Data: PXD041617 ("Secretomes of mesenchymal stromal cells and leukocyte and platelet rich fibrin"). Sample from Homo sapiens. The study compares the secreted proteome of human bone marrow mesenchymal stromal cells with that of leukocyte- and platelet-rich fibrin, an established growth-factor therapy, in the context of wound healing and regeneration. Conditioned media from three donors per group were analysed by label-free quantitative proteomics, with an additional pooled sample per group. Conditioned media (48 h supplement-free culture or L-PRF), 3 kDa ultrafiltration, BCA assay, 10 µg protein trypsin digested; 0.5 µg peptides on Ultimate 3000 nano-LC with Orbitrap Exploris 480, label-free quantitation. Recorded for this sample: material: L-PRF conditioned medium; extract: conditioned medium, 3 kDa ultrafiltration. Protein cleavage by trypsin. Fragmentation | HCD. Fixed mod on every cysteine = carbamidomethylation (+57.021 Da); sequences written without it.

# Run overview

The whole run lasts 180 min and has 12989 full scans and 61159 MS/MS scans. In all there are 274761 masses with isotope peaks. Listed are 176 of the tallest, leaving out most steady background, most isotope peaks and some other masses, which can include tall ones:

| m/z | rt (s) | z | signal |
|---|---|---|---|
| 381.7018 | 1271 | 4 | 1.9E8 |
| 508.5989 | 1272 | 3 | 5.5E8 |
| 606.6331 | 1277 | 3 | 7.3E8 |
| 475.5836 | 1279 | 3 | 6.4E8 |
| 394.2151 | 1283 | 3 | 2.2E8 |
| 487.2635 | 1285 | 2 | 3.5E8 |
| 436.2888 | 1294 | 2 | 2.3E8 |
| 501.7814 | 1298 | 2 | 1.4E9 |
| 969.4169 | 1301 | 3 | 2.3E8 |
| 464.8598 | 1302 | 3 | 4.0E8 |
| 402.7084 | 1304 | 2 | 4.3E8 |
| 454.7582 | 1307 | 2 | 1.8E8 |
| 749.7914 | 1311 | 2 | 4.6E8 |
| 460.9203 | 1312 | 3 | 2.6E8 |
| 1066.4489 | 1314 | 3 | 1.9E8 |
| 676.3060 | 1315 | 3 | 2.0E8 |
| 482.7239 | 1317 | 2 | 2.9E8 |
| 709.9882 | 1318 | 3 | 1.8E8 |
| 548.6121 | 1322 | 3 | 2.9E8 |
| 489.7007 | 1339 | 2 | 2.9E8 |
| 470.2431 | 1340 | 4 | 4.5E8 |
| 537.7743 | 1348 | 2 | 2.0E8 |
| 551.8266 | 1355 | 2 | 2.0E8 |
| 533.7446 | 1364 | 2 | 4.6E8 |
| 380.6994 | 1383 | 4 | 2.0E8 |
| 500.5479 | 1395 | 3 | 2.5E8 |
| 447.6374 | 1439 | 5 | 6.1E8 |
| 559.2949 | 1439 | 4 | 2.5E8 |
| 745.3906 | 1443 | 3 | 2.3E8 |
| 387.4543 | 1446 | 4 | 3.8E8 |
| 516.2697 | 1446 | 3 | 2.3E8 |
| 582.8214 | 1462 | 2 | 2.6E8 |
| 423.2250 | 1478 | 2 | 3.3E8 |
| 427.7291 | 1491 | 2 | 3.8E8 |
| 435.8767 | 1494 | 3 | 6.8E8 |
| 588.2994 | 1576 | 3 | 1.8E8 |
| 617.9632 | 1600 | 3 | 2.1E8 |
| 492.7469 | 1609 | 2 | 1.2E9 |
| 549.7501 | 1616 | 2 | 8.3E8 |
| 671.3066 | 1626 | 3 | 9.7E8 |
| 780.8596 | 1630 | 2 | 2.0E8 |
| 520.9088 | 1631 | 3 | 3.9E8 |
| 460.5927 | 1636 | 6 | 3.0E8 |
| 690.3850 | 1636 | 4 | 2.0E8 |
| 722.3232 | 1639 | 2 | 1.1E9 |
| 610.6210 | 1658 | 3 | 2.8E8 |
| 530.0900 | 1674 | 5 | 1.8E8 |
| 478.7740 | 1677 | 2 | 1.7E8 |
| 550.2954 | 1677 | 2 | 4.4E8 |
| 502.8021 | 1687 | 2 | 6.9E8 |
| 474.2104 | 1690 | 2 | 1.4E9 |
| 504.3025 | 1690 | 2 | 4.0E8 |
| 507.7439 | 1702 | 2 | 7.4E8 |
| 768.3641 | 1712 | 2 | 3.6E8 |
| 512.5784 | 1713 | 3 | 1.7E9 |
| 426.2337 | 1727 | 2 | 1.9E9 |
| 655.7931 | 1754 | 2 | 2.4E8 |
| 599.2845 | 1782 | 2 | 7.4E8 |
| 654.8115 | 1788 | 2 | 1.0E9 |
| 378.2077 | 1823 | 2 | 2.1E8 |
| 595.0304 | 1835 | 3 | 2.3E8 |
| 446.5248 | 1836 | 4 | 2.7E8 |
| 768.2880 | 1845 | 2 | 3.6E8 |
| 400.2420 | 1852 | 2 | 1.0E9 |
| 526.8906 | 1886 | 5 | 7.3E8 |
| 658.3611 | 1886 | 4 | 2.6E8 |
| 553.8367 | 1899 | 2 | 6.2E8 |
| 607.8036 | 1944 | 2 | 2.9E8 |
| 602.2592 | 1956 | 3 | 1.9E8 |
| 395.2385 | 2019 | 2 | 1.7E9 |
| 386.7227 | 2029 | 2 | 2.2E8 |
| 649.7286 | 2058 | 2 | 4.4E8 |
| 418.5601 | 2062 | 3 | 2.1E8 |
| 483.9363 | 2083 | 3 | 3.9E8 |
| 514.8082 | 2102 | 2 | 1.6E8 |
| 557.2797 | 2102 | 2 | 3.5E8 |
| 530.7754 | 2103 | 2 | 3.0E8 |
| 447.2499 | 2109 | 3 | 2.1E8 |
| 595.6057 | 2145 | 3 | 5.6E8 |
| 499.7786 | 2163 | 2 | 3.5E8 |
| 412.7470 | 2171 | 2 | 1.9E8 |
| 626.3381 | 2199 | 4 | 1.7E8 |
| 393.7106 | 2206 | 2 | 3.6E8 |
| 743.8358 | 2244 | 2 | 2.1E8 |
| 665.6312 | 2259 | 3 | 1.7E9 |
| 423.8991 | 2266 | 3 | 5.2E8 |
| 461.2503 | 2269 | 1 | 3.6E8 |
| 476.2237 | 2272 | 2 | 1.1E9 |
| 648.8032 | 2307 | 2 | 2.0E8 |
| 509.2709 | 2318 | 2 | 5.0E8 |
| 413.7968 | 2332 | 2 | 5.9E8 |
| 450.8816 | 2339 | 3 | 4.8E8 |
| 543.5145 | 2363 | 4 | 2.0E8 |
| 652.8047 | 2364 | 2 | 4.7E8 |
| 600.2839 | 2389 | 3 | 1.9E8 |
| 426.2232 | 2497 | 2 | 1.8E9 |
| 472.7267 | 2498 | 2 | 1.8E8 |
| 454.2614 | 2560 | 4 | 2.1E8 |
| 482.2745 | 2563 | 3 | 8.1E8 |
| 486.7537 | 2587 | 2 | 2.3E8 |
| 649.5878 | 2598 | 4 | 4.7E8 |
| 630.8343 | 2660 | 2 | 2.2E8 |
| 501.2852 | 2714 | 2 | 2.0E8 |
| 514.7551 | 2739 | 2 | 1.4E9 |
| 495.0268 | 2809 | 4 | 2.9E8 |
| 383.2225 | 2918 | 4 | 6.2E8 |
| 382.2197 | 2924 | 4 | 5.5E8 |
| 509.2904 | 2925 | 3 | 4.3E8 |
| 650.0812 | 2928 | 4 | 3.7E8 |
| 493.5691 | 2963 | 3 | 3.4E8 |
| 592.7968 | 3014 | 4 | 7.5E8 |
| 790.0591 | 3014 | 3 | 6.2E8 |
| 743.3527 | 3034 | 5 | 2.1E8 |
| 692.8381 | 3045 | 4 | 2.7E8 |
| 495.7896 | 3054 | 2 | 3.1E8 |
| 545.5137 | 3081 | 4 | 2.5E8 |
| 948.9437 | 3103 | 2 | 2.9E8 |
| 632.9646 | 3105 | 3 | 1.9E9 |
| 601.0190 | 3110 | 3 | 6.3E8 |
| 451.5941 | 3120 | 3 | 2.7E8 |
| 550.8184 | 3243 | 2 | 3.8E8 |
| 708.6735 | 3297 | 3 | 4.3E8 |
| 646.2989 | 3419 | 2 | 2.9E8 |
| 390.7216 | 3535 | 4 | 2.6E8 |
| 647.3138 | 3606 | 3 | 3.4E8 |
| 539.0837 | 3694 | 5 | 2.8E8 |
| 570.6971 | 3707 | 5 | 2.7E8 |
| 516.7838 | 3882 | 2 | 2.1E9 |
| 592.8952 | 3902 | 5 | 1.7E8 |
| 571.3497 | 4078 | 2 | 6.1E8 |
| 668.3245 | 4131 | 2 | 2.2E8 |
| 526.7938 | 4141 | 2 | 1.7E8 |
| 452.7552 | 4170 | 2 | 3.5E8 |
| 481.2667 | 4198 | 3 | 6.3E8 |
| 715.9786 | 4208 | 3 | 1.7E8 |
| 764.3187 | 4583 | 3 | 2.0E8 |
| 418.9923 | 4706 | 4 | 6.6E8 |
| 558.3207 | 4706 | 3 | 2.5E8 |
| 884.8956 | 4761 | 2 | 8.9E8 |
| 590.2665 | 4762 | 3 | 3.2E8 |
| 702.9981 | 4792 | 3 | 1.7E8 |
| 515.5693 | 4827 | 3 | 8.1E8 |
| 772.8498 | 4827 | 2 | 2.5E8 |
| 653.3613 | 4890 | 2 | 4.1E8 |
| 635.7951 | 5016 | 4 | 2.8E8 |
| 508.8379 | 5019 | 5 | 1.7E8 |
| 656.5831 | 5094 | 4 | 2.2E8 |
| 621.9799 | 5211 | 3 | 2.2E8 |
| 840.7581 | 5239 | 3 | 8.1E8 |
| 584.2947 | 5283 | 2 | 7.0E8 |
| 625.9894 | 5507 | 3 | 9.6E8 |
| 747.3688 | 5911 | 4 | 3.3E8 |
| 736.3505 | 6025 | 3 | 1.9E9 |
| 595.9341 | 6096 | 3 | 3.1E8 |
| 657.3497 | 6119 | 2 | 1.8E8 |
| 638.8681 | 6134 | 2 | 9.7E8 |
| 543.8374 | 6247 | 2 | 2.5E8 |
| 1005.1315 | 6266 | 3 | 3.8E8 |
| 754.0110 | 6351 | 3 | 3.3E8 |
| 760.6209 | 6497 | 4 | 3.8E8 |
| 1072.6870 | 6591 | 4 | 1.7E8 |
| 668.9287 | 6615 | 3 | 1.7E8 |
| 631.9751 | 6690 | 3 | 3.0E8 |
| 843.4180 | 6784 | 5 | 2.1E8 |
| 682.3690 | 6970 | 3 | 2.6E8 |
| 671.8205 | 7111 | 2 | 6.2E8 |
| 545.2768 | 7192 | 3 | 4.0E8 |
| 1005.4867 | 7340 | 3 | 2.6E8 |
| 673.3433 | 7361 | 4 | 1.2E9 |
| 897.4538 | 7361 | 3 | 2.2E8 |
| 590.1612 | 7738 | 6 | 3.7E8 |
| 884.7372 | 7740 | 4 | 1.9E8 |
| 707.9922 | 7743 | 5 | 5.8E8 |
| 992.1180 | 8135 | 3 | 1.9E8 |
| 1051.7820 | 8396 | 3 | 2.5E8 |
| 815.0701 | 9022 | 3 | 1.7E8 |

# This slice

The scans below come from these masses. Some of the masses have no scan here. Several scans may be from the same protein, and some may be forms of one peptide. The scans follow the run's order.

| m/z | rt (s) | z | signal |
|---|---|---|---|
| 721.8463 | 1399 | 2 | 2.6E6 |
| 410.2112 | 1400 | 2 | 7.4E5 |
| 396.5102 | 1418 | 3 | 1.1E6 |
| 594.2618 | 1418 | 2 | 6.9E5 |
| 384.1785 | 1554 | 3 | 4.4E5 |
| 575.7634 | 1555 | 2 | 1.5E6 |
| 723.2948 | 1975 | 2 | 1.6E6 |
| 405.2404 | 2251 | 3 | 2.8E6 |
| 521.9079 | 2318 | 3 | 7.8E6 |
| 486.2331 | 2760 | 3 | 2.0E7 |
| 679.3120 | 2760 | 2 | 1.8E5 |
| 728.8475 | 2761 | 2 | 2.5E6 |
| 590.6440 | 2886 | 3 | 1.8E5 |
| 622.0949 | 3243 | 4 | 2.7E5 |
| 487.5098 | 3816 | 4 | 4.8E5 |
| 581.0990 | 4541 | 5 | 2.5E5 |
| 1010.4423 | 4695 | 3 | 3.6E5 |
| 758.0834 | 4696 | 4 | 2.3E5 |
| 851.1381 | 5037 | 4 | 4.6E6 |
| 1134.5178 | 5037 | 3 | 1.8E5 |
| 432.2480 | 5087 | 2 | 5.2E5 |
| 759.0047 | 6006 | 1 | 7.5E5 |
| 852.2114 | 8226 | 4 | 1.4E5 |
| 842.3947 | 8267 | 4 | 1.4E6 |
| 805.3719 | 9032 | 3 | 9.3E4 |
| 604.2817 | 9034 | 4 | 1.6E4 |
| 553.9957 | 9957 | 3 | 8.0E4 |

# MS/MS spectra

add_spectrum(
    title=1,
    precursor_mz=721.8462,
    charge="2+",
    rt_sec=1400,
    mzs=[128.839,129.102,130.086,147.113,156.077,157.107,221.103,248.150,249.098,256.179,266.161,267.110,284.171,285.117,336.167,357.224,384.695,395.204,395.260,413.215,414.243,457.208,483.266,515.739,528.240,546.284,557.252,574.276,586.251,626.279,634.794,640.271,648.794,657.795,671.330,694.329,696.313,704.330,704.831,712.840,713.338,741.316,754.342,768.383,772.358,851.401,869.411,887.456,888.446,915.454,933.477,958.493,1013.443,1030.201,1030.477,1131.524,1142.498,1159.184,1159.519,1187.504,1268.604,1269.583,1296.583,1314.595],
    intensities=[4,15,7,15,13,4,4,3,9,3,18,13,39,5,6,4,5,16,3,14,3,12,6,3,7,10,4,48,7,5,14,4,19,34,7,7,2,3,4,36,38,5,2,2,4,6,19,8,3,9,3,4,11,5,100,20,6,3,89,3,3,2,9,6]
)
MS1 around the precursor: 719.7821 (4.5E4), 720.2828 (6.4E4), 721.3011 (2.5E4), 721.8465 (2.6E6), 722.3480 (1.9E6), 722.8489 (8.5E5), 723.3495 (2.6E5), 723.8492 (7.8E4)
Shortlist:
  RVTGCPPFDEHK (prob. 0.99)
Protein: von Willebrand factor (VWF, P04275)
Matched peaks:
y1+: 147.113
y2+: 284.171
y3+: 413.215
y4+: 528.240
y6+: 772.358
y7+: 869.411
y10+: 1187.504
b2+: 256.179
b3+: 357.224
b4+: 414.243
b5+: 574.276
b6+: 671.330
b6++: 336.167
b7+: 768.383
b7++: 384.695
b8+: 915.454
b9+: 1030.477
b9++: 515.739
b10+: 1159.519
b11+: 1296.583
b11++: 648.794
y1-H2O+: 129.102
y1-NH3+: 130.086
y2-H2O+: 266.161
y3-H2O+: 395.204
y6-H2O+: 754.342
y7-H2O+: 851.401
y11-H2O++: 634.794
b5-NH3+: 557.252
b9-NH3+: 1013.443
b10-NH3+: 1142.498
b11-NH3++: 640.271
a5+: 546.284
a8+: 887.456
a10+: 1131.524
prec-H2O++: 712.840
prec-NH3++: 713.338
internal EH-H2O: 249.098
internal EH: 267.110
internal PPFD: 457.208
internal PPFDE: 586.251

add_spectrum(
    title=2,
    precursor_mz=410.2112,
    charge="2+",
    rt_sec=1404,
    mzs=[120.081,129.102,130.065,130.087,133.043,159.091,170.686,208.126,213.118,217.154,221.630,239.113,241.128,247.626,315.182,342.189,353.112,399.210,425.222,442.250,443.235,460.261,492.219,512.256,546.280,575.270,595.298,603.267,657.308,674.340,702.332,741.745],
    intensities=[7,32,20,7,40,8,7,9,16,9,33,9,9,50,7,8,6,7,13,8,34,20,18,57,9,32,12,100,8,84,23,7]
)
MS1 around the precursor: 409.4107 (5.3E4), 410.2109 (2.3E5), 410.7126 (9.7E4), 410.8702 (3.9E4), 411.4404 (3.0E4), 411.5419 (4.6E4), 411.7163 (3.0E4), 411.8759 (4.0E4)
Shortlist:
  RGQTCVV (prob. 0.90)
Protein: Peptidyl-prolyl cis-trans isomerase FKBP1A (FKBP1A, P62942)
Matched peaks:
y2+: 217.154
b3+: 342.189
b4+: 443.235
b5+: 603.267
b6+: 702.332
b4-H2O+: 425.222
b4-H2O++: 213.118
a5+: 575.270
a6+: 674.340
imm C(cam): 133.043

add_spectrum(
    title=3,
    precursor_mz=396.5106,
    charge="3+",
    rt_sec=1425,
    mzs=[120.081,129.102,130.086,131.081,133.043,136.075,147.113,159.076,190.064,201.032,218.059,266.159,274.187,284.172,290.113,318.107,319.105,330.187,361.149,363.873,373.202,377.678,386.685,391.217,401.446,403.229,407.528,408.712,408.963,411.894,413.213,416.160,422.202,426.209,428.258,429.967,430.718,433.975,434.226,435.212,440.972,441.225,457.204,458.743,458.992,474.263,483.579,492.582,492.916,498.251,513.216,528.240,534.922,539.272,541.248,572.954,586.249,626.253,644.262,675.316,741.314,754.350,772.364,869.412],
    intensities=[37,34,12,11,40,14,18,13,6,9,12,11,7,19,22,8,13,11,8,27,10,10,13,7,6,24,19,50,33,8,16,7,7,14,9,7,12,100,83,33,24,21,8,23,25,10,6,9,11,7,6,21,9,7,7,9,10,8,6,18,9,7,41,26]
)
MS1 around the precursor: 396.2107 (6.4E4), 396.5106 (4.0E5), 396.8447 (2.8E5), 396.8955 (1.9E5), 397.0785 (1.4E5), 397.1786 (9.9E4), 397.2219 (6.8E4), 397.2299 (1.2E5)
Relative to scan 1, this peptide measures about 255.17 Da lighter. The peaks in common include that scan's y1+, y2+, y3+, y4+, y6+ and y7+. Shifted by that mass: scan 1's b4+ to 159.076 (b2+ here), b5+ to 319.105 (b3+ here), b6+ to 416.160 (b4+ here), b7+ to 513.216 (b5+ here).
Shortlist:
  TGCPPFDEHK (prob. 0.99)
Protein: von Willebrand factor (VWF, P04275)
Matched peaks:
y1+: 147.113
y2+: 284.172
y3+: 413.213
y4+: 528.240
y5+: 675.316
y6+: 772.364
y6++: 386.685
y7+: 869.412
y7++: 435.212
b2+: 159.076
b3+: 319.105
b4+: 416.160
b5+: 513.216
y1-H2O+: 129.102
y1-NH3+: 130.086
y2-H2O+: 266.159
y6-H2O+: 754.350
y6-H2O++: 377.678
y7-H2O++: 426.209
a2+: 131.081
internal PPFD: 457.204
internal PPFDE: 586.249
internal PFDEH: 626.253
imm F: 120.081
imm C(cam): 133.043

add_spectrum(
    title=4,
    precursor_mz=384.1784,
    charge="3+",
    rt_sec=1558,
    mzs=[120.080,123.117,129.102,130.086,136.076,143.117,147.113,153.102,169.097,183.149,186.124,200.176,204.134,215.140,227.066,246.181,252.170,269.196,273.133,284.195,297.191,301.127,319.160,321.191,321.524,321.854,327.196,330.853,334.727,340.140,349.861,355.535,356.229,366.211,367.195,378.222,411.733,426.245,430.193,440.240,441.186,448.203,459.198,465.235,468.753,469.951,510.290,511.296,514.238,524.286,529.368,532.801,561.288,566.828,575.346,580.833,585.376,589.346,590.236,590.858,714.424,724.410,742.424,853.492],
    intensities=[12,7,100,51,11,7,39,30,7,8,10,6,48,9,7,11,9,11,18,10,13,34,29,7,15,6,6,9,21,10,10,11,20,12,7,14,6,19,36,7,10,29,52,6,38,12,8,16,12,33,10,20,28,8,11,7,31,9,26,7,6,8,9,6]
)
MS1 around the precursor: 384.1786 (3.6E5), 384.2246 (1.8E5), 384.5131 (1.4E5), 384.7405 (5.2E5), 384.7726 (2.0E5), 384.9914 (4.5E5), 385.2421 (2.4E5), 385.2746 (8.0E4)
Shortlist:
  HYTGMLEDGK (prob. 0.99)
Protein: Peptidyl-prolyl cis-trans isomerase FKBP1A (FKBP1A, P62942) (or a close relative)
Matched peaks:
y1+: 147.113
y2+: 204.134
y3+: 319.160
y4+: 448.203
y5+: 561.288
b2+: 301.127
b4+: 459.198
b5+: 590.236
y1-H2O+: 129.102
y1-NH3+: 130.086
y2-H2O+: 186.124
y4-H2O+: 430.193
b4-H2O+: 441.186
a2+: 273.133
imm Y: 136.076

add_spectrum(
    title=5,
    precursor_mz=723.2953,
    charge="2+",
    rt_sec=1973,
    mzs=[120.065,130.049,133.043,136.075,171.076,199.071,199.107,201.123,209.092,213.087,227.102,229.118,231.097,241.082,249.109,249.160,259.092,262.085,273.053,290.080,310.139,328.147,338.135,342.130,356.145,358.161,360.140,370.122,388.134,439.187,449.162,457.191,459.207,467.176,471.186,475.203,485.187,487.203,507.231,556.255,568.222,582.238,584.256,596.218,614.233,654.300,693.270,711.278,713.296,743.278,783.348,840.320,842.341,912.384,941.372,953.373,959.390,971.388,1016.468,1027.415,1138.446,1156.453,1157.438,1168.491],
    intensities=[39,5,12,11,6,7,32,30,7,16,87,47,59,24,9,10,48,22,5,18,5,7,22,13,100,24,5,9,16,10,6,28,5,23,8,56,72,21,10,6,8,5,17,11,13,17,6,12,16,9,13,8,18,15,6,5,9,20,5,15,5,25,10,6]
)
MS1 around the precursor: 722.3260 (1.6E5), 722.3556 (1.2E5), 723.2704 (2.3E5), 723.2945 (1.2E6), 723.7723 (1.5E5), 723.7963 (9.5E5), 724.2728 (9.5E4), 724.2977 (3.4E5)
Shortlist:
  VEEEPEEEPEET (prob. 0.99)
Protein: Endoplasmin (HSP90B1, P14625)
Matched peaks:
y1+: 120.065
y2+: 249.109
y4+: 475.203
y8+: 959.390
b2+: 229.118
b3+: 358.161
b4+: 487.203
b5+: 584.256
b6+: 713.296
b7+: 842.341
b8+: 971.388
y2-H2O+: 231.097
y3-H2O+: 360.140
y4-H2O+: 457.191
y8-H2O+: 941.372
b8-H2O+: 953.373
a2+: 201.123
a4+: 459.207
internal EEP-H2O: 338.135
internal EEP: 356.145
internal EEE-H2O: 370.122
internal EEE: 388.134
internal EEEP: 485.187
internal PEEEP: 582.238
internal PEEEPE: 711.278

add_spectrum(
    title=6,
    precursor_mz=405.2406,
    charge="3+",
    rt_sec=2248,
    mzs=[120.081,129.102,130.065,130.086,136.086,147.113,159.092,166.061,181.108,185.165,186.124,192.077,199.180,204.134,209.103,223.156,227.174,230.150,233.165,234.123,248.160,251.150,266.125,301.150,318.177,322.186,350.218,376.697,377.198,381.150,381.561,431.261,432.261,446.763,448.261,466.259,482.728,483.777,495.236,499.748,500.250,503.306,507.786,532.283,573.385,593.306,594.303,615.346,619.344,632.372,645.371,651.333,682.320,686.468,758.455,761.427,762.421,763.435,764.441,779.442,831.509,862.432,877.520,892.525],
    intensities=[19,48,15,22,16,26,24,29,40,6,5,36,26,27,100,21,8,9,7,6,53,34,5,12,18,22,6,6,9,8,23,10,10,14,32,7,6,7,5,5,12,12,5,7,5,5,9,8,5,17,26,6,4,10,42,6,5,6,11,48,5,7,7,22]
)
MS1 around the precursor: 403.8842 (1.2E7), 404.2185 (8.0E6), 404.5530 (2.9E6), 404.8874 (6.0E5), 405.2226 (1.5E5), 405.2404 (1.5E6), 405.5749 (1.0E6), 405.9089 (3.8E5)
Shortlist:
  AHLLFLRDTK (prob. 0.99)
Protein: Alpha-1-acid glycoprotein 2 (ORM2, P19652)
Matched peaks:
y1+: 147.113
y2+: 248.160
y5+: 632.372
y6+: 779.442
y7+: 892.525
y7++: 446.763
y8++: 503.306
y9+++: 381.561
b2+: 209.103
b3+: 322.186
b8++: 483.777
y1-H2O+: 129.102
y1-NH3+: 130.086
y2-H2O+: 230.150
y5-NH3+: 615.346
y6-H2O+: 761.427
y6-NH3+: 762.421
a2+: 181.108
internal LL-CO: 199.180
internal HL-CO: 223.156
internal LL: 227.174
internal HL: 251.150
imm F: 120.081

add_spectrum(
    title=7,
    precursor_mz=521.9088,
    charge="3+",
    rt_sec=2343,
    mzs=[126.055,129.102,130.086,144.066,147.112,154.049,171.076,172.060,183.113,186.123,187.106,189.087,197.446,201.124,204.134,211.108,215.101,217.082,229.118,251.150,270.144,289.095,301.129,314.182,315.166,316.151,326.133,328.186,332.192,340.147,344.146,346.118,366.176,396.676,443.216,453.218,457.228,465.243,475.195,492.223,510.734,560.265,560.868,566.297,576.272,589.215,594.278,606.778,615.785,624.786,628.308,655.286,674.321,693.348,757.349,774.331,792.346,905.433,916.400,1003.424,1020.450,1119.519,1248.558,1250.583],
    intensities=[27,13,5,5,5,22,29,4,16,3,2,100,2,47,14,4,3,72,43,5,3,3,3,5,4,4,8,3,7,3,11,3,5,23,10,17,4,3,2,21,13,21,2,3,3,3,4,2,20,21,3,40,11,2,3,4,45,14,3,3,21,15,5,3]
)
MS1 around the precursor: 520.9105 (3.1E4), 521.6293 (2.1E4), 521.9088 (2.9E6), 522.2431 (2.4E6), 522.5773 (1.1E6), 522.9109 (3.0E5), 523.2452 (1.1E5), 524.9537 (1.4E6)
Shortlist:
  SEVEVDIHYCQGK (prob. 0.99)
Protein: von Willebrand factor (VWF, P04275)
Matched peaks:
y1+: 147.112
y2+: 204.134
y3+: 332.192
y4+: 492.223
y5+: 655.286
y6+: 792.346
y6++: 396.676
y7+: 905.433
y7++: 453.218
y8+: 1020.450
y8++: 510.734
y9+: 1119.519
y9++: 560.265
y10+: 1248.558
y10++: 624.786
y11++: 674.321
b2+: 217.082
b3+: 316.151
y1-H2O+: 129.102
y1-NH3+: 130.086
y2-H2O+: 186.123
y2-NH3+: 187.106
y3-H2O+: 314.182
y3-NH3+: 315.166
y4-NH3+: 475.195
y8-NH3+: 1003.424
y10-H2O++: 615.785
a2+: 189.087
internal EV-CO: 201.124
internal EV-H2O: 211.108
internal VD: 215.101
internal EV: 229.118
internal IH: 251.150
internal CQ: 289.095
internal HY: 301.129
internal EVD-H2O: 326.133
internal VEV: 328.186
internal EVD: 344.146
internal CQG: 346.118
internal DIH: 366.176
internal VEVD: 443.216
internal EVEV: 457.228
internal VDIH: 465.243
internal HYCQ: 589.215

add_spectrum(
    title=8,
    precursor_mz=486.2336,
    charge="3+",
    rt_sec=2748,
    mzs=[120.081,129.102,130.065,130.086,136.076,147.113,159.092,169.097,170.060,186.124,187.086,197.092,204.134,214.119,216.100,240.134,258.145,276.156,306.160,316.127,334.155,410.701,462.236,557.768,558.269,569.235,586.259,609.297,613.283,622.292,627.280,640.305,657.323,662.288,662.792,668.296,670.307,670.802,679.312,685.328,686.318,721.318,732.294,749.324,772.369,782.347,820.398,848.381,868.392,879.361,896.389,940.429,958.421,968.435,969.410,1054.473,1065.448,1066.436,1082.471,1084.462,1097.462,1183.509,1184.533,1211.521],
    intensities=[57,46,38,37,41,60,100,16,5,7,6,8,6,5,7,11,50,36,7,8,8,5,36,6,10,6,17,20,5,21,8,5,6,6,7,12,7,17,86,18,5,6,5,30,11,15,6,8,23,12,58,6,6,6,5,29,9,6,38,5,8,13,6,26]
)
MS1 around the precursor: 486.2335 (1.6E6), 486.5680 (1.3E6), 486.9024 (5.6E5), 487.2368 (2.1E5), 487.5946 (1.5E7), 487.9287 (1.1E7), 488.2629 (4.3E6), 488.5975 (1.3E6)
Shortlist:
  VNERGEYFWEK (prob. 0.99)
Protein: von Willebrand factor (VWF, P04275)
Matched peaks:
y1+: 147.113
y2+: 276.156
y3+: 462.236
y4+: 609.297
y5+: 772.369
y7+: 958.421
y8++: 557.768
y9++: 622.292
y10++: 679.312
b2+: 214.119
b6+: 685.328
b7+: 848.381
y1-H2O+: 129.102
y1-NH3+: 130.086
y2-H2O+: 258.145
y7-H2O+: 940.429
y9-H2O++: 613.283
y10-H2O++: 670.307
y10-NH3++: 670.802
b2-NH3+: 197.092
b6-NH3+: 668.296
b6-H2O++: 334.155
a2+: 186.124
a7+: 820.398
internal WE: 316.127
imm F: 120.081
imm Y: 136.076
imm W: 159.092

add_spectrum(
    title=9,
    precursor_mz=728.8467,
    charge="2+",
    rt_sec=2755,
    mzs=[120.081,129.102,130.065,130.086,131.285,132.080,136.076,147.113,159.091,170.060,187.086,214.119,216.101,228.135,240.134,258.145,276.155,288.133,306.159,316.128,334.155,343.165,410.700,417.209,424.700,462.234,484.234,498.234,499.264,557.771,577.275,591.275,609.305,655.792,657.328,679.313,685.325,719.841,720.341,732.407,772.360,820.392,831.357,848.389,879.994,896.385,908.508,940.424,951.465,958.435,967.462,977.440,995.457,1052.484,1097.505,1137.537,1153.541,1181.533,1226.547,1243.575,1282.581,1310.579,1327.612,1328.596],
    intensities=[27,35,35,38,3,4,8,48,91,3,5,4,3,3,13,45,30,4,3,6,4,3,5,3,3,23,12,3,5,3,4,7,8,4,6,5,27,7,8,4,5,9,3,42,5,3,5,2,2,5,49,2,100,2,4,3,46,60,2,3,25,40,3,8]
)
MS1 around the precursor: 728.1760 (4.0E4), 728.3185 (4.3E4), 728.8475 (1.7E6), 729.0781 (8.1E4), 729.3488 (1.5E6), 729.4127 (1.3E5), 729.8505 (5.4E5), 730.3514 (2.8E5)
Same neutral mass as scan 8, in a different charge state and at about the same time. Shared peaks include scan 8's y1+, y2+, y3+, y4+, y5+, y7+, y8++ and y10++.
Shortlist:
  VNERGEYFWEK (prob. 0.99)
Protein: von Willebrand factor (VWF, P04275)
Matched peaks:
y1+: 147.113
y2+: 276.155
y3+: 462.234
y4+: 609.305
y5+: 772.360
y7+: 958.435
y8++: 557.771
y9+: 1243.575
y10++: 679.313
b2+: 214.119
b3+: 343.165
b4+: 499.264
b6+: 685.325
b7+: 848.389
b7++: 424.700
b8+: 995.457
b8++: 498.234
b9+: 1181.533
b9++: 591.275
b10+: 1310.579
b10++: 655.792
y1-H2O+: 129.102
y1-NH3+: 130.086
y2-H2O+: 258.145
y7-H2O+: 940.424
y8-NH3+: 1097.505
y9-NH3+: 1226.547
b7-NH3+: 831.357
b8-H2O+: 977.440
a6+: 657.328
a7+: 820.392
a8+: 967.462
a9+: 1153.541
a10+: 1282.581
prec-H2O++: 719.841
prec-NH3++: 720.341
internal WE-CO: 288.133
internal FW-CO: 306.159
internal WE: 316.128
internal FW: 334.155
imm F: 120.081
imm Y: 136.076
imm W: 159.091

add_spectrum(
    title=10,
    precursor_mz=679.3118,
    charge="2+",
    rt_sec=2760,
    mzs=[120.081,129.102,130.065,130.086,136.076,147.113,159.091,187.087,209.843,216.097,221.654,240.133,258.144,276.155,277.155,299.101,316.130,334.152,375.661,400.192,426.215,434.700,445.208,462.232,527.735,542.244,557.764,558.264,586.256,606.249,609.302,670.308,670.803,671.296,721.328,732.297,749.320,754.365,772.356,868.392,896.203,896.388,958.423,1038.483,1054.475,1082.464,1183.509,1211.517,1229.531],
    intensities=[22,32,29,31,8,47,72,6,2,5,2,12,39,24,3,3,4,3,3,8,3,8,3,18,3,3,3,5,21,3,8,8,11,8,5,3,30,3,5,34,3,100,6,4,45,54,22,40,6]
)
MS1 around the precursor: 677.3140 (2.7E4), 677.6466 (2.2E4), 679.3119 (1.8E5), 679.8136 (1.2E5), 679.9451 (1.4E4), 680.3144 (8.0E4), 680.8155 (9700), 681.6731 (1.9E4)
Against scan 9, the neutral mass is about 99.07 Da lighter. The two peak together, so the shorter may have broken off the longer in the ion source. Recurring here: scan 9's y1+, y2+, y3+, y4+, y5+, y7+ and y8++. Shifted by that mass: scan 9's b4+ to 400.192 (b3+ here), b6+ to 586.256 (b5+ here), b7+ to 749.320 (b6+ here), b8+ to 896.388 (b7+ here), b9+ to 1082.464 (b8+ here).
Shortlist:
  NERGEYFWEK (prob. 0.99)
Protein: von Willebrand factor (VWF, P04275)
Matched peaks:
y1+: 147.113
y2+: 276.155
y3+: 462.232
y4+: 609.302
y5+: 772.356
y7+: 958.423
y8++: 557.764
b3+: 400.192
b5+: 586.256
b6+: 749.320
b7+: 896.388
b8+: 1082.464
b9+: 1211.517
b9++: 606.249
y1-H2O+: 129.102
y1-NH3+: 130.086
y2-H2O+: 258.144
y3-NH3+: 445.208
y5-H2O+: 754.365
b6-NH3+: 732.297
a2+: 216.097
a5+: 558.264
a6+: 721.328
a7+: 868.392
a8+: 1054.475
a9+: 1183.509
prec-H2O++: 670.308
prec-NH3++: 670.803
internal WE: 316.130
internal FW: 334.152
imm F: 120.081
imm Y: 136.076
imm W: 159.091

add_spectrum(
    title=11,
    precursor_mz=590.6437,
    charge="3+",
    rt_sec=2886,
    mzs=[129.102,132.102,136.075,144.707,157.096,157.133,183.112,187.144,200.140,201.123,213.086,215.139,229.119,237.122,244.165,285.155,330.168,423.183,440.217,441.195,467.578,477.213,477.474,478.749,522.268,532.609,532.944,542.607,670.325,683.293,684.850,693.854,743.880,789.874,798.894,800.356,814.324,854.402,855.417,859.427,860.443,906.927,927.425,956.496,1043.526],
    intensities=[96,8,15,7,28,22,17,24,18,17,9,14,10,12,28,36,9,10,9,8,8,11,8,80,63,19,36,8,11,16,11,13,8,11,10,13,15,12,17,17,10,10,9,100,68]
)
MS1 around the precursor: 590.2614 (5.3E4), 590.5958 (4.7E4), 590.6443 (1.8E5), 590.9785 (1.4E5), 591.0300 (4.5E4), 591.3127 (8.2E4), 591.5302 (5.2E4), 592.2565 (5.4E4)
Shortlist:
  GVQVETISPGDGRT[-18.0106]FPK (prob. 0.20)
  GVQVETISPGD[-18.0106]GRTFPK (prob. 0.15)
Protein: Peptidyl-prolyl cis-trans isomerase FKBP1A (FKBP1A, P62942), if the peptide is right
Matched peaks (first sequence):
y2+: 244.165
y9+: 956.496
y9++: 478.749
y10+: 1043.526
y10++: 522.268
y13++: 693.854
b2+: 157.096
b3+: 285.155
y13-H2O++: 684.850
y15-NH3++: 798.894
a2+: 129.102
internal IS-H2O: 183.112
internal TI-CO: 187.144
internal IS: 201.123
internal TI: 215.139
internal VE: 229.119
internal VET: 330.168

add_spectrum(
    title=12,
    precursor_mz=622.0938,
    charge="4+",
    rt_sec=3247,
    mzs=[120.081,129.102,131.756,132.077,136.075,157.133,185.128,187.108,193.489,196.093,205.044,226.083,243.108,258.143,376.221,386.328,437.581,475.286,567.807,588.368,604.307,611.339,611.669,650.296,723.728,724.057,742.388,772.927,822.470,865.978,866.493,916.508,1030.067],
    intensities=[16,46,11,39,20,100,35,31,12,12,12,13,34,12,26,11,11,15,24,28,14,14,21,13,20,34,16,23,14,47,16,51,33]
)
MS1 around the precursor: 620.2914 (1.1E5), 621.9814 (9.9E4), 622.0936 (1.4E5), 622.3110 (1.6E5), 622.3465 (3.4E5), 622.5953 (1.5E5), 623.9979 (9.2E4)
Shortlist:
  AINQGGLTSVAVRGKDCAVIVTQK (prob. 0.90)
Protein: Proteasome subunit alpha type-6 (PSMA6, P60900)
Matched peaks:
y3+: 376.221
y4+: 475.286
y5+: 588.368
y14++: 772.927
y15++: 822.470
y16++: 865.978
y17++: 916.508
y17+++: 611.339
y20++: 1030.067
b2+: 185.128
y1-H2O+: 129.102
y2-NH3+: 258.143
a2+: 157.133
internal SV: 187.108
internal NQ: 243.108
y17+++ isotope: 611.669

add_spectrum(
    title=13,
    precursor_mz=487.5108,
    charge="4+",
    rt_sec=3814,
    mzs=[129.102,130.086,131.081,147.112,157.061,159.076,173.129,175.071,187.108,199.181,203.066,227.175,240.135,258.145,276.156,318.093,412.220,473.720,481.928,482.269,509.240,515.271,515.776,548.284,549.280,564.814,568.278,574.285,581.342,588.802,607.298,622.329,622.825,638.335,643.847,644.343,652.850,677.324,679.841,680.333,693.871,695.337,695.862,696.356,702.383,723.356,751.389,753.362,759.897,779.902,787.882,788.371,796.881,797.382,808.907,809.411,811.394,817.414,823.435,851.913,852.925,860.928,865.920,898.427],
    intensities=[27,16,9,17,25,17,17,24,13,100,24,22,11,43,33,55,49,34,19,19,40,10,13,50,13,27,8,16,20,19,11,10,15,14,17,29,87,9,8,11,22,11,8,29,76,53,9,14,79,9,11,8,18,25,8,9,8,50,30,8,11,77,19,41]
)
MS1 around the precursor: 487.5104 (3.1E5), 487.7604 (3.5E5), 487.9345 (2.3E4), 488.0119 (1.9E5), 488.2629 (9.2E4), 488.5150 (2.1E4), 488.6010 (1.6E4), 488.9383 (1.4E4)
Shortlist:
  ILSDDVPIRDYRIDEK (prob. 0.99)
Protein: UV excision repair protein RAD23 homolog A (RAD23A, P54725)
Matched peaks:
y1+: 147.112
y2+: 276.156
y6+: 823.435
y6++: 412.220
y10++: 652.850
y11++: 702.383
y12++: 759.897
y13++: 817.414
y14++: 860.928
y14+++: 574.285
b2+: 227.175
b11++: 644.343
b12+++: 481.928
y1-H2O+: 129.102
y1-NH3+: 130.086
y2-H2O+: 258.145
y10-H2O++: 643.847
y11-NH3++: 693.871
y12-NH3++: 751.389
y13-NH3++: 808.907
y14-H2O++: 851.913
a2+: 199.181
internal SD-CO: 175.071
internal SD: 203.066
internal SDD: 318.093
internal PIRD: 482.269
internal IRDY: 548.284
y13-NH3++ isotope: 809.411

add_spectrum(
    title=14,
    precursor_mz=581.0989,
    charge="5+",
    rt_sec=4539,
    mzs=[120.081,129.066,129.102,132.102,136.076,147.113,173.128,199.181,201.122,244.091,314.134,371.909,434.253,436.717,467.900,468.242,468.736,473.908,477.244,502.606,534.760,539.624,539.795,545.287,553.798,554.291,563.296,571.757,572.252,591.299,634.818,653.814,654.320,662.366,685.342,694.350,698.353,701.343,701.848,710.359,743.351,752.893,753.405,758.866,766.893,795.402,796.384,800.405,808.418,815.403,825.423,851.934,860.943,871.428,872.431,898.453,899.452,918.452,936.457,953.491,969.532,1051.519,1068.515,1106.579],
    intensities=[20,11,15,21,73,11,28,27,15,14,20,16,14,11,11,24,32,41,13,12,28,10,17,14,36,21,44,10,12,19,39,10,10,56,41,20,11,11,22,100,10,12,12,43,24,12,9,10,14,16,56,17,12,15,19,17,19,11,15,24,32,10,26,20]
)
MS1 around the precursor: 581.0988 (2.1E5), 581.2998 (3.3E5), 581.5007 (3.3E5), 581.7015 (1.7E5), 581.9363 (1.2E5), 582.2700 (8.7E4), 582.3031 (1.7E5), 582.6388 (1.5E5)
Shortlist:
  LLRFQSSHHPTDITSLDQYVERMK (prob. 0.99)
Protein: Endoplasmin (HSP90B1, P14625)
Matched peaks:
y1+: 147.113
y3+: 434.253
y4+: 563.296
y5+: 662.366
y6+: 825.423
y7+: 953.491
y7++: 477.244
y8+: 1068.515
y8++: 534.760
y9++: 591.299
y10++: 634.818
y11++: 685.342
y15++: 898.453
b8+: 969.532
b9+: 1106.579
b9++: 553.798
b12++: 710.359
b12+++: 473.908
b13++: 766.893
b14+++: 545.287
b15++: 860.943
y1-H2O+: 129.102
y7-NH3+: 936.457
y7-H2O++: 468.242
y7-NH3++: 468.736
b12-H2O++: 701.343
b12-NH3++: 701.848
b14-H2O++: 808.418
b15-H2O++: 851.934
a2+: 199.181
internal SL-CO: 173.128
internal SL: 201.122
internal DQ: 244.091
internal PTD: 314.134
imm F: 120.081
imm Y: 136.076

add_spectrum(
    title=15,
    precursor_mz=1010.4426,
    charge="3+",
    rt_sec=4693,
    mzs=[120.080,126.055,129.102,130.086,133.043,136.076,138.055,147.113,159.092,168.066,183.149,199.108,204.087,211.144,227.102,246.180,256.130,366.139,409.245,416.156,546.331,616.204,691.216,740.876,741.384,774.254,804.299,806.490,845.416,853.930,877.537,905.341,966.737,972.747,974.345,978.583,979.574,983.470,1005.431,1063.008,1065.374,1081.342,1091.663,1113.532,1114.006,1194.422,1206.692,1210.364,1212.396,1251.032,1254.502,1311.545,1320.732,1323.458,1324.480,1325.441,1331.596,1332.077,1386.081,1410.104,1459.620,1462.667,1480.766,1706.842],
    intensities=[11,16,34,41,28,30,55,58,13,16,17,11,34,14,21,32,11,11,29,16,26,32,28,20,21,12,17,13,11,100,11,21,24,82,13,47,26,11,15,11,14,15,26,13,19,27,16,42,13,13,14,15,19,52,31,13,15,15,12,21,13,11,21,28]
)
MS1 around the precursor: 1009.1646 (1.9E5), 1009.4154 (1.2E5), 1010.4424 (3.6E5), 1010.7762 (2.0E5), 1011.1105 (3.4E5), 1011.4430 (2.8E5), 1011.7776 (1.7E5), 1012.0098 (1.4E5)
Shortlist:
  IPGTCCDTCEEPECNDITARLQYVK (prob. 0.98)
Protein: von Willebrand factor (VWF, P04275)
Matched peaks:
y1+: 147.113
y2+: 246.180
y3+: 409.245
y6+: 806.490
y7+: 877.537
y8+: 978.583
y9+: 1091.663
y9++: 546.331
y10+: 1206.692
y11+: 1320.732
y12+: 1480.766
y12++: 740.876
y14+: 1706.842
y14++: 853.930
y17++: 1063.008
y18++: 1113.532
y20++: 1251.032
y23++: 1410.104
y24+++: 972.747
b2+: 211.144
b7+: 804.299
b8+: 905.341
b9+: 1065.374
b10+: 1194.422
b11+: 1323.458
y1-H2O+: 129.102
y1-NH3+: 130.086
y14-NH3++: 845.416
a2+: 183.149
internal EP-CO: 199.108
internal EP: 227.102
internal PGT: 256.130
internal PGTC: 416.156
internal PECND: 616.204
internal PGTCCD: 691.216
imm C(cam): 133.043
imm Y: 136.076
y12++ isotope: 741.384

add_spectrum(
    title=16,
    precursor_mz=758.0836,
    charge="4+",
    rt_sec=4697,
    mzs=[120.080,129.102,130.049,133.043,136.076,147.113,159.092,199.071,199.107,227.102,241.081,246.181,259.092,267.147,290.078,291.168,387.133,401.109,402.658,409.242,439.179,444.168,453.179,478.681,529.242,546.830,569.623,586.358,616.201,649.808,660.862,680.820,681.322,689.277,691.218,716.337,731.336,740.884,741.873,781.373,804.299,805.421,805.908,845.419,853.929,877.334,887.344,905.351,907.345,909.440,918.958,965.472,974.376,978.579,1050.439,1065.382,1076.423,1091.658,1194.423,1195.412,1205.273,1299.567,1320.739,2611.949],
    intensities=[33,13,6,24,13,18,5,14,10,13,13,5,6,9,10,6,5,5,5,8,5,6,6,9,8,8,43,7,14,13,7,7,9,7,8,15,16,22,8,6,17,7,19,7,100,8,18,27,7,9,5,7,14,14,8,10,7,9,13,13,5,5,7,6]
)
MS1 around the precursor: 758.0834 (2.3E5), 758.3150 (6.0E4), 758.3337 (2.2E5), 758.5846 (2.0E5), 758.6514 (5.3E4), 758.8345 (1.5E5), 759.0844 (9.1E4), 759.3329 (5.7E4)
The same neutral mass as scan 15, at another charge and at about the same time. The peaks in common include that scan's y1+, y2+, y3+, y8+, y9+, y11+, y12++ and y14++.
Shortlist:
  IPGTCCDTCEEPECNDITARLQYVK (prob. 0.90)
  PIGTCCDTCEEPECNDITARLQYVK (prob. 0.05)
Protein: von Willebrand factor (VWF, P04275)
Matched peaks (first sequence):
y1+: 147.113
y2+: 246.181
y3+: 409.242
y8+: 978.579
y9+: 1091.658
y11+: 1320.739
y11++: 660.862
y12++: 740.884
y14++: 853.929
y14+++: 569.623
b5+: 529.242
b6+: 689.277
b7+: 804.299
b8+: 905.351
b9+: 1065.382
b10+: 1194.423
y1-H2O+: 129.102
y14-NH3++: 845.419
y15-H2O++: 909.440
b8-H2O+: 887.344
internal EP-CO: 199.107
internal EP: 227.102
internal EE-H2O: 241.081
internal EE: 259.092
internal CE: 290.078
internal PEC: 387.133
internal PECND: 616.201
internal PGTCCD: 691.218
imm C(cam): 133.043
imm Y: 136.076

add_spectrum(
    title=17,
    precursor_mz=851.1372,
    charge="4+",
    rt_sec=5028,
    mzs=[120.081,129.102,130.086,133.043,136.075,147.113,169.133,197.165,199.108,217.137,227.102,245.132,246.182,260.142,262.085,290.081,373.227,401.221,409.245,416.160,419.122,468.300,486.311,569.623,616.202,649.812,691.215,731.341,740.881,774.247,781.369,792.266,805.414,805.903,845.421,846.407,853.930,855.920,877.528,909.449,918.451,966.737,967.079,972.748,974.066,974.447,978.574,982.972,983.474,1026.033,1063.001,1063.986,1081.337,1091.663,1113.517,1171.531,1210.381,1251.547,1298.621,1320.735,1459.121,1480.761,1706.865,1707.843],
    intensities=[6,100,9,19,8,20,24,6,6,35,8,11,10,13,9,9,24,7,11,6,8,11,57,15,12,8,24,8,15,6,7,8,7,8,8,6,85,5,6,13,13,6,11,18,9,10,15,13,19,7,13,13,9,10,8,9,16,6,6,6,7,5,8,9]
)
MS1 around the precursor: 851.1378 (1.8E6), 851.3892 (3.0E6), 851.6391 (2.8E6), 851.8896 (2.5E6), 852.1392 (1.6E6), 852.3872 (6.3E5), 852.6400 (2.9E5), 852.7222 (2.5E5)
Against scan 15, this peptide measures about 372.21 Da heavier. Shared peaks include scan 15's y11+, y12+, y12++, y14+, y14++, y17++, y18++ and y24+++.
Shortlist:
  IMKIPGTCCDTCEEPECNDITARLQYVK (prob. 0.99)
Protein: von Willebrand factor (VWF, P04275)
Matched peaks:
y1+: 147.113
y2+: 246.182
y3+: 409.245
y7+: 877.528
y8+: 978.574
y9+: 1091.663
y11+: 1320.735
y12+: 1480.761
y12++: 740.881
y13++: 805.414
y14+: 1706.865
y14++: 853.930
y14+++: 569.623
y15++: 918.451
y16++: 982.972
y17++: 1063.001
y18++: 1113.517
y24+++: 972.748
b2+: 245.132
b3+: 373.227
b4+: 486.311
y1-H2O+: 129.102
y1-NH3+: 130.086
y14-NH3++: 845.421
y15-H2O++: 909.449
b4-H2O+: 468.300
a2+: 217.137
internal EP-CO: 199.108
internal EP: 227.102
internal MK: 260.142
internal TC: 262.085
internal CE: 290.081
internal PGTC: 416.160
internal CEE: 419.122
internal PECND: 616.202
internal PGTCCD: 691.215
imm C(cam): 133.043
imm Y: 136.075
y16++ isotope: 983.474

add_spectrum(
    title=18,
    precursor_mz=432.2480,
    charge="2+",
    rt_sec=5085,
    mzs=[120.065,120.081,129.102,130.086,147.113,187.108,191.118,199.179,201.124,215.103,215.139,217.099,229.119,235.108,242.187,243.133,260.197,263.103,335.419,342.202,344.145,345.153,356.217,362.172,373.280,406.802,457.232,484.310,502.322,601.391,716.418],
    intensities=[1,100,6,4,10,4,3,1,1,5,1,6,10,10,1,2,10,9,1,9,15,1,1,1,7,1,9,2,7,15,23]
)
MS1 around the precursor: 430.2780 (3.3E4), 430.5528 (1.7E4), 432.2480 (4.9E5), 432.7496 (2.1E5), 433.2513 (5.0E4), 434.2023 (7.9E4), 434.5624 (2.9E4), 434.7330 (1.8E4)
Shortlist:
  FDVELLK (prob. 0.99)
Protein: Peptidyl-prolyl cis-trans isomerase FKBP1A (FKBP1A, P62942) (or a close relative)
Matched peaks:
y1+: 147.113
y2+: 260.197
y3+: 373.280
y4+: 502.322
y5+: 601.391
y6+: 716.418
b2+: 263.103
b3+: 362.172
y1-H2O+: 129.102
y1-NH3+: 130.086
y2-H2O+: 242.187
y4-H2O+: 484.310
a2+: 235.108
internal DV-CO: 187.108
internal VE-CO: 201.124
internal DV: 215.103
internal EL-CO: 215.139
internal VE: 229.119
internal EL: 243.133
internal VEL: 342.202
internal DVE: 344.145
internal ELL: 356.217
internal DVEL: 457.232
imm F: 120.081

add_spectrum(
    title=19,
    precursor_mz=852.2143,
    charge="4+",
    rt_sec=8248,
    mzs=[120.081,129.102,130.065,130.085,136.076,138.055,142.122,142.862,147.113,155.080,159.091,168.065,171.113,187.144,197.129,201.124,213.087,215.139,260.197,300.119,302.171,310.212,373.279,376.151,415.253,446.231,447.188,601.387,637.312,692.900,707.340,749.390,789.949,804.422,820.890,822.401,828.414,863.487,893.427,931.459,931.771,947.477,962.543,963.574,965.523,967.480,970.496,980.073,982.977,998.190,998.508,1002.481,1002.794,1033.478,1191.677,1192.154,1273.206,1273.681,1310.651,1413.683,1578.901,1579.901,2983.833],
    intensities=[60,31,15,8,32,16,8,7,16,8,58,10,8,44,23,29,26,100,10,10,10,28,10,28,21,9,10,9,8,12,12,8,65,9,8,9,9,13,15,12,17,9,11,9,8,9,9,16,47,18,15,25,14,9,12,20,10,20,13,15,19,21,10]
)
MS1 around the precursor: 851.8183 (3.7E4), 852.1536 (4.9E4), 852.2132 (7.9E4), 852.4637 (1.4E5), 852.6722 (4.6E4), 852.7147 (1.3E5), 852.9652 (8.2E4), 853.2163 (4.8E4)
Against scan 18, the neutral mass is about 2542.35 Da heavier. The peaks in common include scan 18's y1+, y2+, y3+ and y5+.
Shortlist:
  LTISPDYAYGATGHPGIIPPHATLVFDVELLK (prob. 0.90)
Protein: Peptidyl-prolyl cis-trans isomerase FKBP1A (FKBP1A, P62942) (or a close relative)
Matched peaks:
y1+: 147.113
y2+: 260.197
y3+: 373.279
y3++: 187.144
y5+: 601.387
y7+: 863.487
y8+: 962.543
y12++: 692.900
y14+: 1578.901
y14++: 789.949
y18++: 980.073
y23++: 1191.677
y24++: 1273.206
y27+++: 965.523
b2+: 215.139
b4+: 415.253
b13+: 1310.651
y1-H2O+: 129.102
y1-NH3+: 130.085
b2-H2O+: 197.129
b3-H2O+: 310.212
internal PG: 155.080
internal GI: 171.113
internal IS: 201.124
internal PD: 213.087
internal SPD: 300.119
internal TIS: 302.171
internal PDY: 376.151
internal PDYA: 447.188
imm F: 120.081
imm Y: 136.076
y14+ isotope: 1579.901

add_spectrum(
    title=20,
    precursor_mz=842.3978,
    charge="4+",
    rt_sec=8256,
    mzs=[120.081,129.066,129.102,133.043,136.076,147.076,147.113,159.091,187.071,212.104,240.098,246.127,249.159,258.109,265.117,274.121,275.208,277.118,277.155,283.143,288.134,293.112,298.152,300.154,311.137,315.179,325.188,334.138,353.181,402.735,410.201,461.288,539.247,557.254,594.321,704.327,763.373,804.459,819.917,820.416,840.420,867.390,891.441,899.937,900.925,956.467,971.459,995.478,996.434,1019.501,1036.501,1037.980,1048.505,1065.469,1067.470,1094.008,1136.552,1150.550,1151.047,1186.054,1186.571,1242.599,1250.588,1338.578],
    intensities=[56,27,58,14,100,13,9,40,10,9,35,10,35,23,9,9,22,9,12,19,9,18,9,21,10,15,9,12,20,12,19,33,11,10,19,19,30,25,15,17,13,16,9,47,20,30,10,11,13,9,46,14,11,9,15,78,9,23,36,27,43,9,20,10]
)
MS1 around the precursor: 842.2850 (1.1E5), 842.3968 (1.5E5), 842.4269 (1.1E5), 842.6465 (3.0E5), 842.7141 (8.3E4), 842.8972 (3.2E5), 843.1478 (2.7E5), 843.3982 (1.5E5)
Shortlist:
  EQLGEFYEALDCLCIPRSDVMYTDWKK (prob. 0.99)
Protein: Alpha-1-acid glycoprotein 2 (ORM2, P19652)
Matched peaks:
y1+: 147.113
y2+: 275.208
y3+: 461.288
y6+: 840.420
y7+: 971.459
y12++: 763.373
y13++: 819.917
y14++: 899.937
y15++: 956.467
y16++: 1036.501
y17++: 1094.008
y18++: 1150.550
y19++: 1186.054
y20++: 1250.588
b2+: 258.109
b5+: 557.254
b6+: 704.327
b7+: 867.390
b8+: 996.434
b9+: 1067.470
y1-H2O+: 129.102
b2-H2O+: 240.098
b3-H2O+: 353.181
b4-H2O+: 410.201
b5-H2O+: 539.247
internal GE: 187.071
internal CL-CO: 246.127
internal YT: 265.117
internal CL: 274.121
internal EF: 277.118
internal FY-CO: 283.143
internal YE: 293.112
internal LGE: 300.154
internal FY: 311.137
internal WK: 315.179
internal GEF: 334.138
imm F: 120.081
imm C(cam): 133.043
imm Y: 136.076
imm W: 159.091
y13++ isotope: 820.416
y18++ isotope: 1151.047

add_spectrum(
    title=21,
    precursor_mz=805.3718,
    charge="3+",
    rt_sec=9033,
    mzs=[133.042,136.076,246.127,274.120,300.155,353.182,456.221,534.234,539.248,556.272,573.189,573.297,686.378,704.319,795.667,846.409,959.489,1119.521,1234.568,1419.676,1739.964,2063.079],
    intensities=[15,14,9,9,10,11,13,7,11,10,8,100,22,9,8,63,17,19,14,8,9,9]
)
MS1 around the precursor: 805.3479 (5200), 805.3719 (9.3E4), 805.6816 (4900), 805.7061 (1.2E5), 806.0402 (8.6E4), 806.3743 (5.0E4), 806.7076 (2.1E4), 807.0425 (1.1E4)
Shortlist:
  EQLGEFYEALDCLCIPRSDV (prob. 0.90)
Protein: Alpha-1-acid glycoprotein 2 (ORM2, P19652)
Matched peaks:
y5+: 573.297
y6+: 686.378
y7+: 846.409
y8+: 959.489
y9+: 1119.521
b6+: 704.319
y5-NH3+: 556.272
b3-H2O+: 353.182
b5-H2O+: 539.248
internal CL-CO: 246.127
internal CL: 274.120
internal LGE: 300.155
internal PRSD: 456.221
imm C(cam): 133.042
imm Y: 136.076

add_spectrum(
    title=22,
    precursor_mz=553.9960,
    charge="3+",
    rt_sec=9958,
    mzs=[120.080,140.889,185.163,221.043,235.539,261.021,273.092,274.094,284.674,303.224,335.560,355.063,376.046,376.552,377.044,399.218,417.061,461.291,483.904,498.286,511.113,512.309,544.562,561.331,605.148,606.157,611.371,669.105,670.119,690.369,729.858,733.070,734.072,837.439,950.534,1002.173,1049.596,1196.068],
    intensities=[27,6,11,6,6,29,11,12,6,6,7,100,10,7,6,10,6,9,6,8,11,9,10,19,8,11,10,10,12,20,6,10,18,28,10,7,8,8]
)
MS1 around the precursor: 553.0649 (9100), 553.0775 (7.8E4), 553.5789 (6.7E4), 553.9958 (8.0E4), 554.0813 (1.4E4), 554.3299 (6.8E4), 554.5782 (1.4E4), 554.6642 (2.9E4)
Shortlist:
  VLDLAVVLFETATLR (prob. 0.90)
Protein: Endoplasmin (HSP90B1, P14625)
Matched peaks:
y5+: 561.331
y6+: 690.369
y7+: 837.439
y8+: 950.534
y9+: 1049.596
b5+: 512.309
b6+: 611.371
a2+: 185.163
internal DLAV: 399.218
imm F: 120.080

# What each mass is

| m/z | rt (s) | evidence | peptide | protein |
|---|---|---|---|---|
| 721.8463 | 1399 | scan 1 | RVTGCPPFDEHK | VWF |
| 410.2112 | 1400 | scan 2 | RGQTCVV | FKBP1A |
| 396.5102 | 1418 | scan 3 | TGCPPFDEHK | VWF |
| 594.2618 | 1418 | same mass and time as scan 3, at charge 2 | TGCPPFDEHK | VWF |
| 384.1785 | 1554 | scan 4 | HYTGMLEDGK | FKBP1A (or a close relative) |
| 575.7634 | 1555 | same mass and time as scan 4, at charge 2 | HYTGMLEDGK | FKBP1A (or a close relative) |
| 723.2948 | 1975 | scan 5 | VEEEPEEEPEET | HSP90B1 |
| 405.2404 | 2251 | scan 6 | AHLLFLRDTK | ORM2 |
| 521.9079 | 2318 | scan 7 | SEVEVDIHYCQGK | VWF |
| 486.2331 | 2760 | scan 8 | VNERGEYFWEK | VWF |
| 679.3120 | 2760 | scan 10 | NERGEYFWEK | VWF |
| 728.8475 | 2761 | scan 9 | VNERGEYFWEK | VWF |
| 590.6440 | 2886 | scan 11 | GVQVETISPGDGRT[-18.0106]FPK (only a guess) | FKBP1A, if the peptide is right |
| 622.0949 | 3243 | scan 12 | AINQGGLTSVAVRGKDCAVIVTQK | PSMA6 |
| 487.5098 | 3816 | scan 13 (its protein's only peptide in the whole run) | ILSDDVPIRDYRIDEK | RAD23A (rests on one peptide) |
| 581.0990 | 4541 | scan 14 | LLRFQSSHHPTDITSLDQYVERMK | HSP90B1 |
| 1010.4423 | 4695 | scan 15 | IPGTCCDTCEEPECNDITARLQYVK | VWF |
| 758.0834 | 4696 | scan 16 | IPGTCCDTCEEPECNDITARLQYVK | VWF |
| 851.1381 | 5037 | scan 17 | IMKIPGTCCDTCEEPECNDITARLQYVK | VWF |
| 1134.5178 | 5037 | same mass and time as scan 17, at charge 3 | IMKIPGTCCDTCEEPECNDITARLQYVK | VWF |
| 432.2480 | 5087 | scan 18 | FDVELLK | FKBP1A (or a close relative) |
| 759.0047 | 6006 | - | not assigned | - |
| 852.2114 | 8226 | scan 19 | LTISPDYAYGATGHPGIIPPHATLVFDVELLK | FKBP1A (or a close relative) |
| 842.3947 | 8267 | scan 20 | EQLGEFYEALDCLCIPRSDVMYTDWKK | ORM2 |
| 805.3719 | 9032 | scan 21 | EQLGEFYEALDCLCIPRSDV | ORM2 |
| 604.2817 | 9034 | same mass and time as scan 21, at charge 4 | EQLGEFYEALDCLCIPRSDV | ORM2 |
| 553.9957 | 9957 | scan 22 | VLDLAVVLFETATLR | HSP90B1 |

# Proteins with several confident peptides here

- Scans 1, 3, 7, 8, 9, 10, 15, 16 and 17: 7 peptides of von Willebrand factor (VWF, P04275). These scans cover residues 2678-2700, 2708-2735 and 2741-2753 of its 2813 residues.
- Scans 2, 4, 18 and 19: 4 peptides of Peptidyl-prolyl cis-trans isomerase FKBP1A (FKBP1A, P62942). These scans cover residues 19-35 and 75-106 of its 108 residues. 3 of the peptides could also come from a close relative. Scan 11 may belong here too.
- Scans 5, 14 and 22: 3 peptides of Endoplasmin (HSP90B1, P14625). These scans cover residues 509-532, 710-724 and 755-766 of its 803 residues.
- Scans 6, 20 and 21: 3 peptides of Alpha-1-acid glycoprotein 2 (ORM2, P19652). These scans cover residues 117-126 and 154-180 of its 201 residues.